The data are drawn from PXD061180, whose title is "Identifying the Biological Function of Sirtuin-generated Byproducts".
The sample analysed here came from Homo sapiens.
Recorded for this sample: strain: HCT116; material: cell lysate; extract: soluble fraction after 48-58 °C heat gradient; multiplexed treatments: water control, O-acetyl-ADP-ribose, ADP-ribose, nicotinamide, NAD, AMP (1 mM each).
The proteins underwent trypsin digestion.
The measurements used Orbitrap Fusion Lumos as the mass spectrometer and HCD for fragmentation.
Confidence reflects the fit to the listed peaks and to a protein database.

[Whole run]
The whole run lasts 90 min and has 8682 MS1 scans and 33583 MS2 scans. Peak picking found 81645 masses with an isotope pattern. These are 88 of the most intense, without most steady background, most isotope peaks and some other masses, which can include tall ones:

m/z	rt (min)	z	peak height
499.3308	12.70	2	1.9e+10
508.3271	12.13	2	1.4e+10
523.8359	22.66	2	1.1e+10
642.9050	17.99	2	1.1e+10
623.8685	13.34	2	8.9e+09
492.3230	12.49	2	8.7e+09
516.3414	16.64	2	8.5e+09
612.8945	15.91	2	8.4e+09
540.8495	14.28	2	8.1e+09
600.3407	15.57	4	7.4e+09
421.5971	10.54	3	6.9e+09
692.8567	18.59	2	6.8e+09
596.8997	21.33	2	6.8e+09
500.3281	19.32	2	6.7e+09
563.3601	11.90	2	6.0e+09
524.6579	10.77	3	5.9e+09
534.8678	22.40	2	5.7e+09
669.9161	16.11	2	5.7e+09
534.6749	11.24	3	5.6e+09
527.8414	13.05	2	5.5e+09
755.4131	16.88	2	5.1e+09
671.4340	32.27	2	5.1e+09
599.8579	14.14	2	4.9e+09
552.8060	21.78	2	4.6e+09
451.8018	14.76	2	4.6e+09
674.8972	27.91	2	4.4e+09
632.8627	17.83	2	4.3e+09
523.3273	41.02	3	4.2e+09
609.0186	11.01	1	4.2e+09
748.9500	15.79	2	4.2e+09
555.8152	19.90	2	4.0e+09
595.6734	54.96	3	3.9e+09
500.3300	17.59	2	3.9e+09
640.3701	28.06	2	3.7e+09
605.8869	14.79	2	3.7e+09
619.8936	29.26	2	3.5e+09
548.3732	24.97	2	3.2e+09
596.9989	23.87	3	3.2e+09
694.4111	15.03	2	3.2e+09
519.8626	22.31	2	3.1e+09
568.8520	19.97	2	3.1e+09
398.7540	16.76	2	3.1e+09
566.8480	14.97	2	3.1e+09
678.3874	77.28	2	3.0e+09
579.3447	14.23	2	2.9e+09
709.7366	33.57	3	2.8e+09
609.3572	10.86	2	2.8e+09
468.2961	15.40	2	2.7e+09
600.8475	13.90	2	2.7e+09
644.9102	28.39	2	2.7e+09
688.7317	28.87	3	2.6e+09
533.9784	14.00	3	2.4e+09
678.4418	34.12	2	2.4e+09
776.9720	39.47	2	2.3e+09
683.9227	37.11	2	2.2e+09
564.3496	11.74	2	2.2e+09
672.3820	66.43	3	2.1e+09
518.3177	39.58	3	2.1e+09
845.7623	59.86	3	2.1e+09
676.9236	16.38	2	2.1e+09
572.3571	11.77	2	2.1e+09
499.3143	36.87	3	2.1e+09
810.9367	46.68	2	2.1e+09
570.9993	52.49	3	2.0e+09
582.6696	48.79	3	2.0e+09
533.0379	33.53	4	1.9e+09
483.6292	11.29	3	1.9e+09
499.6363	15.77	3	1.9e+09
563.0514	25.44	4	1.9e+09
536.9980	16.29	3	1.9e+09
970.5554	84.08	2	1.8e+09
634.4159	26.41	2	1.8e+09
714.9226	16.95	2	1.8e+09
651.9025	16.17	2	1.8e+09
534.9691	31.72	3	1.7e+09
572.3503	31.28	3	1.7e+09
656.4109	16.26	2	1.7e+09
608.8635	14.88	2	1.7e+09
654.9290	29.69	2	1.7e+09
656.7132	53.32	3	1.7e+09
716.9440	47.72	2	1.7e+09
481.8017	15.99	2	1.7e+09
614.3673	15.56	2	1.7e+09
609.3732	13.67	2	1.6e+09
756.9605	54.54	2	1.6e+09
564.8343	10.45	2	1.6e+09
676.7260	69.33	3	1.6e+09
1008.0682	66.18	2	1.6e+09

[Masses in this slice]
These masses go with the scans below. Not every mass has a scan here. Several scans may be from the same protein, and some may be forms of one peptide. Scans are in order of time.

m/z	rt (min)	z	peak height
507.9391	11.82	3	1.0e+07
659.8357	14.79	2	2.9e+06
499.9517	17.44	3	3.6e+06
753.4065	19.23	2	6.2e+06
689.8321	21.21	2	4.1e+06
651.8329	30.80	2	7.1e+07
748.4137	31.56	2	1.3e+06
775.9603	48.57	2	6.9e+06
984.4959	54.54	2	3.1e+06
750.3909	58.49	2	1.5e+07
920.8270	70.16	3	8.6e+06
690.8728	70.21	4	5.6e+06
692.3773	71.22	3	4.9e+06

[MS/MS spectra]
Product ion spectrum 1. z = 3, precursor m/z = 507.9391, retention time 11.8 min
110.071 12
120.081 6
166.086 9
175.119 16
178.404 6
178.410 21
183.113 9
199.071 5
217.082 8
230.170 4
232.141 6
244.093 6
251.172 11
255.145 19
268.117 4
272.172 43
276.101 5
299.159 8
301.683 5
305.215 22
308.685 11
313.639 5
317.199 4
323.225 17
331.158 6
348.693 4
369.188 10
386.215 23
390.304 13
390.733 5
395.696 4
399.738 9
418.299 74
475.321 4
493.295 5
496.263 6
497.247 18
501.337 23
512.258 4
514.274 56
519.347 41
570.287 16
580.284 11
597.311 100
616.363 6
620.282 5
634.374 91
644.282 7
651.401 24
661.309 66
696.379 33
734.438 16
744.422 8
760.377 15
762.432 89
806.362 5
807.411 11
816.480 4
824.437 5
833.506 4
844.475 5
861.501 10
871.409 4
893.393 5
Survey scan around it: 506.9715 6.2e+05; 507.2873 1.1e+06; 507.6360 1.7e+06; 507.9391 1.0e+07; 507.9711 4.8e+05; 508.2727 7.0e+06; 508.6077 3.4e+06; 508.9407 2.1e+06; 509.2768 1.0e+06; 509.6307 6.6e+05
Explained peaks: {"y1": 175.119, "y2": 272.172, "y3": 386.215, "y4": 514.274, "y5": 661.309, "y5^2": 331.158, "y6": 760.377, "b1": 418.299, "b2": 519.347, "b3": 634.374, "b4": 762.432, "b5": 861.501, "y2-NH3": 255.145, "y3-NH3": 369.188, "y4-H2O": 496.263, "y4-NH3": 497.247, "y5-CH4SO": 597.311, "y5-NH3": 644.282, "y5-CH4SO^2": 299.159, "y6-CH4SO": 696.379, "y7-CH4SO": 824.437, "y7-NH3": 871.409, "b2-H2O": 501.337, "b3-H2O": 616.363, "b4-H2O": 744.422, "b5-NH3": 844.475, "a1": 390.304, "a4": 734.438, "a5": 833.506, "int TD-H2O": 199.071, "int TD": 217.082, "int DQ": 244.093, "int M(+15.99)Q": 276.101, "tag ion": 305.215}
Sequence: (+304.21)-LTDQVM(+15.99)QNPR [99%]

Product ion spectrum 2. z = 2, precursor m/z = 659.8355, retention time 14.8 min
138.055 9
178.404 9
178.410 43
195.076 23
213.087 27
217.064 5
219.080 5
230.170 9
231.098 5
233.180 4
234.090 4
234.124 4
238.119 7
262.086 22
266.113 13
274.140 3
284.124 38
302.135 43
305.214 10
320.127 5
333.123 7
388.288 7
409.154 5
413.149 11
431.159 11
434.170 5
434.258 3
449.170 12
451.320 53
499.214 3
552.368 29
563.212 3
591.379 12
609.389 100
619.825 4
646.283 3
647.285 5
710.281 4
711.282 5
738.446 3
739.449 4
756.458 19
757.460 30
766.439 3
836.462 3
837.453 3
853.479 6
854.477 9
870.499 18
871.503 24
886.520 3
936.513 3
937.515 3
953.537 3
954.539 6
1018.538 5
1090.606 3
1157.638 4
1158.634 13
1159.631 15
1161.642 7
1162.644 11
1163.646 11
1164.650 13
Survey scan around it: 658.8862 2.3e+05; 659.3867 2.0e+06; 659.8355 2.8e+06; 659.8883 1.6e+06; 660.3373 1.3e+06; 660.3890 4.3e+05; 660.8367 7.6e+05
Explained peaks: {"y1": 451.320, "y2": 552.368, "y3": 609.389, "y4": 756.458, "y5": 870.499, "b2": 231.098, "b3": 302.135, "b4": 449.170, "b5": 563.212, "b6": 710.281, "y3-H2O": 591.379, "y4-H2O": 738.446, "y5-NH3": 853.479, "y6-CH4SO": 953.537, "b2-H2O": 213.087, "b3-H2O": 284.124, "b4-H2O": 431.159, "b5-CH4SO": 499.214, "b6-CH4SO": 646.283, "a3": 274.140, "int AM(+15.99)": 219.080, "int M(+15.99)N-CO": 234.090, "int M(+15.99)N": 262.086, "int TAM(+15.99)": 320.127, "int AM(+15.99)N": 333.123, "int M(+15.99)NF": 409.154, "int TAM(+15.99)N": 434.170, "tag ion": 305.214}
Sequence: (+42.01)-STAM(+15.99)NFGTK(+304.21) [99%]

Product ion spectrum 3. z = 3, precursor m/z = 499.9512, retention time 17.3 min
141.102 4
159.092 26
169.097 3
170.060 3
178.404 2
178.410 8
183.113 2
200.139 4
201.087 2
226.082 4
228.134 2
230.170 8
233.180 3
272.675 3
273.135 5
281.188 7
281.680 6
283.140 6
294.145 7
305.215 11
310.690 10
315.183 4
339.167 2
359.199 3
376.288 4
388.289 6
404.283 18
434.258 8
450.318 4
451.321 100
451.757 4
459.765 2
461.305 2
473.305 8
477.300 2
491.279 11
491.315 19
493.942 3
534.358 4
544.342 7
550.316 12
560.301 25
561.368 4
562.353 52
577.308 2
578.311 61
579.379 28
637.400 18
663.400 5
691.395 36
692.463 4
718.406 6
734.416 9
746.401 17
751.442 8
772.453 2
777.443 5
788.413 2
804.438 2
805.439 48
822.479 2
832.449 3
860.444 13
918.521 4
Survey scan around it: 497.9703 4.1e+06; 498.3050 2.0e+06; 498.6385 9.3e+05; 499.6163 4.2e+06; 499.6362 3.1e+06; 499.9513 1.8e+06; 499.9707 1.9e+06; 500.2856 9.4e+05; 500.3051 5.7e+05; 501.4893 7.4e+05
Explained peaks: {"y1": 451.321, "y2": 637.400, "y3": 751.442, "y4": 822.479, "b1": 434.258, "b2": 491.279, "b3": 578.311, "b5": 746.401, "b6": 860.444, "y2-NH3^2": 310.690, "y3-NH3": 734.416, "y5-NH3^2": 451.757, "b3-H2O": 560.301, "a3": 550.316, "a5": 718.406, "a6": 832.449, "p-NH3^3": 493.942, "int PA-CO": 141.102, "int PA": 169.097, "int PAN": 283.140, "immonium W": 159.092, "tag ion": 305.215}
Sequence: (+304.21)-EGSPANWK(+304.21) picked at isotope +1 [99%]

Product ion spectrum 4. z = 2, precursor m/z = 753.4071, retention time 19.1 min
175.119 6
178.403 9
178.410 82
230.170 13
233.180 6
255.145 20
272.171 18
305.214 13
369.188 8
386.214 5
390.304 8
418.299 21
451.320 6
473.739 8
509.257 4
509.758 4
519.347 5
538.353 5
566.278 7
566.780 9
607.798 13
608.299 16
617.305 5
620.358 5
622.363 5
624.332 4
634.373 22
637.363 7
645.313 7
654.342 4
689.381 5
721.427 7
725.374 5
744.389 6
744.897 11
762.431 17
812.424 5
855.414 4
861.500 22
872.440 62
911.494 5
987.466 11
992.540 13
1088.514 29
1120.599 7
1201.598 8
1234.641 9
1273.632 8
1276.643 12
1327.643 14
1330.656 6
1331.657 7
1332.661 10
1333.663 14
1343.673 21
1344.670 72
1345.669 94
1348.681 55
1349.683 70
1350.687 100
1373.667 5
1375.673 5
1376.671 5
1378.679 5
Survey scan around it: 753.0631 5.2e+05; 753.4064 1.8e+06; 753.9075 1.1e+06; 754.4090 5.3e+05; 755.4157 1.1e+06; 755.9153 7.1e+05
Relative to scan 1, this peptide measures about 16.00 Da lighter. Shared peaks include scan 1's b1, b2, b3, b4, b5, y1, y2 and y3. Shifted by that mass: that scan's y5 to 645.313.
Explained peaks: {"y1": 175.119, "y2": 272.171, "y3": 386.214, "y5": 645.313, "y7": 872.440, "y8": 987.466, "y9": 1088.514, "b1": 418.299, "b2": 519.347, "b3": 634.373, "b4": 762.431, "b5": 861.500, "b6": 992.540, "b7": 1120.599, "b8": 1234.641, "y2-NH3": 255.145, "y3-NH3": 369.188, "y7-NH3": 855.414, "a1": 390.304, "p-NH3^2": 744.897, "tag ion": 305.214}
Sequence: (+304.21)-LTDQVMQNPR [99%]

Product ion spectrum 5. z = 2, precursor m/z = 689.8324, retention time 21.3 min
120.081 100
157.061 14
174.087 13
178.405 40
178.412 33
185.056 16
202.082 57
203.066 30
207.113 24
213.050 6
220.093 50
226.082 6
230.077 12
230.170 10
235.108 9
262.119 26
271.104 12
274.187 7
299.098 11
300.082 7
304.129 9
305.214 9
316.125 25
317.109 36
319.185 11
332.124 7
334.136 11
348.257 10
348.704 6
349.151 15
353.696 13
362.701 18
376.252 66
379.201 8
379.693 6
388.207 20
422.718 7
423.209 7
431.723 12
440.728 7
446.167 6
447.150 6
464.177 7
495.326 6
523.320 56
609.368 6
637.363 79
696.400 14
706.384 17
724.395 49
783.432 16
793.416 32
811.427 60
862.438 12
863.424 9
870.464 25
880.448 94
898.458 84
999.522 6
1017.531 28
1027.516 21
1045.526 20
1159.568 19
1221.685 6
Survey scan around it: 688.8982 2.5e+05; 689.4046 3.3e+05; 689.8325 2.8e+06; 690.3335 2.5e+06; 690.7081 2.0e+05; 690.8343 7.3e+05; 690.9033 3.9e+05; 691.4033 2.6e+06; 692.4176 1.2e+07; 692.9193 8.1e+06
Explained peaks: {"y2": 220.093, "y3": 334.136, "b1": 376.252, "b2": 523.320, "b3": 637.363, "b4": 724.395, "b5": 811.427, "b6": 898.458, "b7": 1045.526, "b8": 1159.568, "y2-H2O": 202.082, "y2-NH3": 203.066, "y3-H2O": 316.125, "y3-NH3": 317.109, "y4-NH3": 464.177, "b4-H2O": 706.384, "b5-H2O": 793.416, "b6-H2O": 880.448, "b7-H2O": 1027.516, "a1": 348.257, "a2": 495.326, "a3": 609.368, "a4": 696.400, "a5": 783.432, "a6": 870.464, "a7": 1017.531, "int SF-CO": 207.113, "int SF": 235.108, "int FN": 262.119, "int FNS": 349.151, "immonium F": 120.081, "tag ion": 305.214}
Sequence: (+304.21)-AFNSSSFNSN [99%]

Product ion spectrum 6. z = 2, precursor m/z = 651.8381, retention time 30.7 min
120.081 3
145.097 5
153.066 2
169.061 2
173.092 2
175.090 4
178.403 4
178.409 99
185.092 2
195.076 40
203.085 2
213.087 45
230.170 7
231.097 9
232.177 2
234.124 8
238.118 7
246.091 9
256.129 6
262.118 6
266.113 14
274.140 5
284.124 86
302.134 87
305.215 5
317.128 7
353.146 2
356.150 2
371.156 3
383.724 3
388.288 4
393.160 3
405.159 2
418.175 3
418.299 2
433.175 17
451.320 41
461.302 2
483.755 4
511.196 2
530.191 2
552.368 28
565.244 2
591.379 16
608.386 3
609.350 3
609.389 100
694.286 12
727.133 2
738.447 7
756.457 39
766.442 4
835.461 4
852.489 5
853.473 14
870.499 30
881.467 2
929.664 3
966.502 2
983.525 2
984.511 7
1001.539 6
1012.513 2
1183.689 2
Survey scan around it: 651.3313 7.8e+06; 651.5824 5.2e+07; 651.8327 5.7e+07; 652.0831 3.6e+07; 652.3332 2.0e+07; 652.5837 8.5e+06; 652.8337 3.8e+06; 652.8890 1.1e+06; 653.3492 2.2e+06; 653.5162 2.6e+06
Compared with scan 2, this peptide measures about 15.99 Da lighter. The peaks in common include that scan's b2, b3, y1, y2, y3, y4 and y5. Moved by the same mass: scan 2's b4 to 433.175, b6 to 694.286.
Explained peaks: {"y1": 451.320, "y2": 552.368, "y3": 609.389, "y4": 756.457, "y5": 870.499, "y6": 1001.539, "b2": 231.097, "b3": 302.134, "b4": 433.175, "b6": 694.286, "y3-H2O": 591.379, "y4-H2O": 738.447, "y5-H2O": 852.489, "y5-NH3": 853.473, "y6-H2O": 983.525, "y6-NH3": 984.511, "b2-H2O": 213.087, "b3-H2O": 284.124, "b5-NH3": 530.191, "a3": 274.140, "int TA-CO": 145.097, "int TA": 173.092, "int AM-CO": 175.090, "int AM": 203.085, "int NF-CO": 234.124, "int MN": 246.091, "int NF": 262.118, "int AMN": 317.128, "int MNF": 393.160, "int TAMN": 418.175, "immonium F": 120.081, "tag ion": 305.215}
Sequence: (+42.01)-STAMNFGTK(+304.21) [99%]

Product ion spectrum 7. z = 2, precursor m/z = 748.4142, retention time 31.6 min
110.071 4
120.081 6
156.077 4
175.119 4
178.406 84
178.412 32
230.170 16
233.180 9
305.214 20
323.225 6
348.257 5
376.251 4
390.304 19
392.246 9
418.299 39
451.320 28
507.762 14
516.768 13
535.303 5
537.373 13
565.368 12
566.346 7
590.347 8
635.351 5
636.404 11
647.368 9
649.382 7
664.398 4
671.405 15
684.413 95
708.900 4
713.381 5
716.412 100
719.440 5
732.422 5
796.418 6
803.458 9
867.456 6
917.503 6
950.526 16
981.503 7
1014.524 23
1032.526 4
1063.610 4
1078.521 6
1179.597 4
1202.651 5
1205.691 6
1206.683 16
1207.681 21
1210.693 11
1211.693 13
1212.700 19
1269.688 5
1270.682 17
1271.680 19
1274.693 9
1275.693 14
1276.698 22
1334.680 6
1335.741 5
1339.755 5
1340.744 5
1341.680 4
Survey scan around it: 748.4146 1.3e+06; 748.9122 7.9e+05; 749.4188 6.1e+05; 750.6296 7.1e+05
Explained peaks: {"y1": 451.320, "y2": 566.346, "y3": 713.381, "y6": 1078.521, "b1": 418.299, "b2": 565.368, "b3": 636.404, "y3-CH4SO": 649.382, "y4-CH4SO": 796.418, "y5-CH4SO": 867.456, "y6-CH4SO": 1014.524, "b4-CH4SO": 719.440, "b6-CH4SO": 981.503, "a1": 390.304, "a2": 537.373, "p-CH4SO^2": 716.412, "immonium F": 120.081, "tag ion": 305.214}
Sequence: (+304.21)-IFAM(+15.99)M(+15.99)DK(+304.21) [99%]

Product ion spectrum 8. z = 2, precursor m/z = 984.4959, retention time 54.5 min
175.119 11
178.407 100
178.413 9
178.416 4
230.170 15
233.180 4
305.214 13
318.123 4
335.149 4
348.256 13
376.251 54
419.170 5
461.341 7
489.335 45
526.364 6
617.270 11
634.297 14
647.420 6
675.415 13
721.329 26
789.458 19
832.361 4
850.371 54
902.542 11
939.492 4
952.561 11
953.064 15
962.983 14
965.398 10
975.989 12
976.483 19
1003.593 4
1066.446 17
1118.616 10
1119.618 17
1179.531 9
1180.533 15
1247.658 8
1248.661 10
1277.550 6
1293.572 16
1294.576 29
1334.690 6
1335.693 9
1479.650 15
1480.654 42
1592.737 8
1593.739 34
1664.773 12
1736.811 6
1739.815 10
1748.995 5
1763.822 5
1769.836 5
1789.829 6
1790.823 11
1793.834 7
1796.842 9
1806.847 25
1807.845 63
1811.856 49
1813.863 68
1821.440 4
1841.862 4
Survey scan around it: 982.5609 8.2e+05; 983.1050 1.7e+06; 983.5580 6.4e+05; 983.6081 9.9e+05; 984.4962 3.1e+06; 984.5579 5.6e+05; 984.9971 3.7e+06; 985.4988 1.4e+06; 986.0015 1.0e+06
Explained peaks: {"y1": 175.119, "y2": 335.149, "y5": 634.297, "y6": 721.329, "y7": 850.371, "y8": 965.398, "y9": 1066.446, "y10": 1179.531, "y11": 1293.572, "y12": 1479.650, "y13": 1592.737, "b1": 376.251, "b2": 489.335, "b3": 675.415, "b4": 789.458, "b5": 902.542, "b6": 1003.593, "b7": 1118.616, "b8": 1247.658, "b9": 1334.690, "y2-NH3": 318.123, "y3-NH3": 419.170, "y5-NH3": 617.270, "y7-H2O": 832.361, "a1": 348.256, "a2": 461.341, "a3": 647.420, "p-NH3^2": 975.989, "tag ion": 305.214, "p-NH3^2+i": 976.483, "b8+i": 1248.661, "b9+i": 1335.693}
Sequence: (+304.21)-ALWNLTDESPTTC(+57.02)R [99%]

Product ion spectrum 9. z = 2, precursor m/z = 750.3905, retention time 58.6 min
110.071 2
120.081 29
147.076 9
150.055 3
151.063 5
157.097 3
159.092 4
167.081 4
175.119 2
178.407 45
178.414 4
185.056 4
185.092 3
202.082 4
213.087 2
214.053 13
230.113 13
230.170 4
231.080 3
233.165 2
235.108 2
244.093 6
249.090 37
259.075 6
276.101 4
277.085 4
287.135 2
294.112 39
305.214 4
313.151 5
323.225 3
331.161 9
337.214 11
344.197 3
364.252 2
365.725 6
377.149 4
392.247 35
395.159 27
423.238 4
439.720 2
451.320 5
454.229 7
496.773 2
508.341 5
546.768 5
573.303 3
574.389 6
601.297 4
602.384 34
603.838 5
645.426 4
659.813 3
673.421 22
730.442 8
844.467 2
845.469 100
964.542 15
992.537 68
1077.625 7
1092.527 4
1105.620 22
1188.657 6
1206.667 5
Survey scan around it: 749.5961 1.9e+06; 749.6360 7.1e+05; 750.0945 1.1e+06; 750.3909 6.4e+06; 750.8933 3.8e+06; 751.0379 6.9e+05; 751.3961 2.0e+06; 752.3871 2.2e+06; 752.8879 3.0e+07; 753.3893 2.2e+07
Explained peaks: {"y1": 147.076, "y2": 294.112, "y3": 395.159, "b1": 392.247, "b3": 602.384, "b4": 673.421, "b5": 730.442, "b6": 845.469, "b7": 992.537, "b8": 1105.620, "b9": 1206.667, "y2-CH4SO": 230.113, "y2-H2O": 276.101, "y2-NH3": 277.085, "y3-CH4SO": 331.161, "y3-H2O": 377.149, "b9-H2O": 1188.657, "a1": 364.252, "a3": 574.389, "a4": 645.426, "a7": 964.542, "a8": 1077.625, "int TM(+15.99)-H2O": 231.080, "int AGD": 244.093, "int TM(+15.99)": 249.090, "int PLAGD": 454.229, "int PLAGDF": 601.297, "immonium F": 120.081, "tag ion": 305.214}
Sequence: (+304.21)-SPLAGDFITM(+15.99)Q [99%]

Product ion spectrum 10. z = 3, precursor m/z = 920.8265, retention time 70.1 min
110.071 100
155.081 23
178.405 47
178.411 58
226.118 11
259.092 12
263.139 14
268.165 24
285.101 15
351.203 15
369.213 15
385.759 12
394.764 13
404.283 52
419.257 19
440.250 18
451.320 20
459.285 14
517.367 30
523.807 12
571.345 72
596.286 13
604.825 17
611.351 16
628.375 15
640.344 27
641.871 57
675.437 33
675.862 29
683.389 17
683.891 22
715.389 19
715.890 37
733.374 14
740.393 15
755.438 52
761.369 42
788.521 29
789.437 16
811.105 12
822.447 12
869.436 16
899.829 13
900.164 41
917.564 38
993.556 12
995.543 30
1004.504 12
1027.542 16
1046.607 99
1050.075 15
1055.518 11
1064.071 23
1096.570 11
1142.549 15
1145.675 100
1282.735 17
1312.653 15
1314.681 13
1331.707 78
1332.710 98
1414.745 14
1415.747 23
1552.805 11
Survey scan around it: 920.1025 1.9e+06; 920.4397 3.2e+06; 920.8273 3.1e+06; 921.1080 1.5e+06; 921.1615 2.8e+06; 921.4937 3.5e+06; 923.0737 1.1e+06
Explained peaks: {"y6": 571.345, "y8": 822.447, "y13": 1331.707, "b1": 404.283, "b2": 517.367, "b4": 675.437, "b5": 788.521, "b6": 917.564, "b7": 1046.607, "b8": 1145.675, "b9": 1282.735, "b9^2": 641.871, "b10^2": 715.389, "y13-NH3": 1314.681, "y14-CH4SO": 1414.745, "int PG": 155.081, "int PQ": 226.118, "int EE": 259.092, "int PGI": 268.165, "int HM(+15.99)": 285.101, "int PGIT": 369.213, "int PGITA": 440.250, "immonium H": 110.071, "y13+i": 1332.710, "y14-CH4SO+i": 1415.747}
Sequence: (+304.21)-VIGTLEEVHM(+15.99)PQNGINHPGITAL [99%]

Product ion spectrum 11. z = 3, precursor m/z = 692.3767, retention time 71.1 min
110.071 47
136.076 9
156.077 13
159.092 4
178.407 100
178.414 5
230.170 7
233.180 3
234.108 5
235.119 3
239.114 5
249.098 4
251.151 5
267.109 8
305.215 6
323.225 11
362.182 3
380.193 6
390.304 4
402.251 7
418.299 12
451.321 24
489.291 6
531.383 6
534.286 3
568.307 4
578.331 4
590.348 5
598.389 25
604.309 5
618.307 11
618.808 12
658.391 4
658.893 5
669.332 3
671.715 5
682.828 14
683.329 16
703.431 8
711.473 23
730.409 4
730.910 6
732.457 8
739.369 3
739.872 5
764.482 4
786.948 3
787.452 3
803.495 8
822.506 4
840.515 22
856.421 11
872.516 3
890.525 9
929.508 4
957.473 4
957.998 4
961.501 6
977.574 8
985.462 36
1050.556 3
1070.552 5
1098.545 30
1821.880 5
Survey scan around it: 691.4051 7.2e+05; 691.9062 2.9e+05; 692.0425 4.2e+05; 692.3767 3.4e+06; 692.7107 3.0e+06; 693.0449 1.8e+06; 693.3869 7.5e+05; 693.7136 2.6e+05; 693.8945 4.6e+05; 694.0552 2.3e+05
Explained peaks: {"y1": 451.321, "y2": 598.389, "y3": 711.473, "y4": 840.515, "y5": 977.574, "y5^2": 489.291, "b1": 418.299, "b2": 578.331, "b4": 856.421, "b5": 985.462, "b6": 1098.545, "b7^2": 618.307, "b8^2": 682.828, "b9^2": 739.369, "y4-H2O": 822.506, "a1": 390.304, "a5": 957.473, "a6": 1070.552, "int HE-CO": 239.114, "int HE-H2O": 249.098, "int LH": 251.151, "int HE": 267.109, "int ELH-H2O": 362.182, "int ELH": 380.193, "immonium H": 110.071, "immonium Y": 136.076, "tag ion": 305.215, "b7^2+i": 618.808, "b8^2+i": 683.329, "b9^2+i": 739.872}
Sequence: (+304.21)-IC(+57.02)DYELHELFK(+304.21) [99%]

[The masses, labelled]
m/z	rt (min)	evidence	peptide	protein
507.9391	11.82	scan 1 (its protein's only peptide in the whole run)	(+304.21)-LTDQVM(+15.99)QNPR	NAP1L4 (rests on one peptide)
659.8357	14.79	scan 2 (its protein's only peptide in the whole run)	(+42.01)-STAM(+15.99)NFGTK(+304.21)	COX19 (rests on one peptide)
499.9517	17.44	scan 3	(+304.21)-EGSPANWK(+304.21) picked at isotope +1	ACTL6A
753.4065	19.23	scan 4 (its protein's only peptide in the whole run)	(+304.21)-LTDQVMQNPR	NAP1L4 (rests on one peptide)
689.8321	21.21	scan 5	(+304.21)-AFNSSSFNSN	RANGAP1
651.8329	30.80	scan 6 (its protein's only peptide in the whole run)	(+42.01)-STAMNFGTK(+304.21)	COX19 (rests on one peptide)
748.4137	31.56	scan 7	(+304.21)-IFAM(+15.99)M(+15.99)DK(+304.21)	NCS1
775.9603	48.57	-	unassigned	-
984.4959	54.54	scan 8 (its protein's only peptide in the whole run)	(+304.21)-ALWNLTDESPTTC(+57.02)R	ZYG11B (rests on one peptide)
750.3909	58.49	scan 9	(+304.21)-SPLAGDFITM(+15.99)Q	ACTL6A
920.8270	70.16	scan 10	(+304.21)-VIGTLEEVHM(+15.99)PQNGINHPGITAL	RANGAP1
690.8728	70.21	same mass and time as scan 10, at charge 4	(+304.21)-VIGTLEEVHM(+15.99)PQNGINHPGITAL	RANGAP1
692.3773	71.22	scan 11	(+304.21)-IC(+57.02)DYELHELFK(+304.21)	PLS3

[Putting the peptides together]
- Scans 3 and 9: 2 peptides of Actin-like protein 6A (ACTL6A, O96019). These scans cover residues 195-205 and 231-238 of its 429 residues.
- Scans 5 and 10: 2 peptides of Ran GTPase-activating protein 1 (RANGAP1, P46060). These scans cover residues 206-228 and 501-510 of its 587 residues.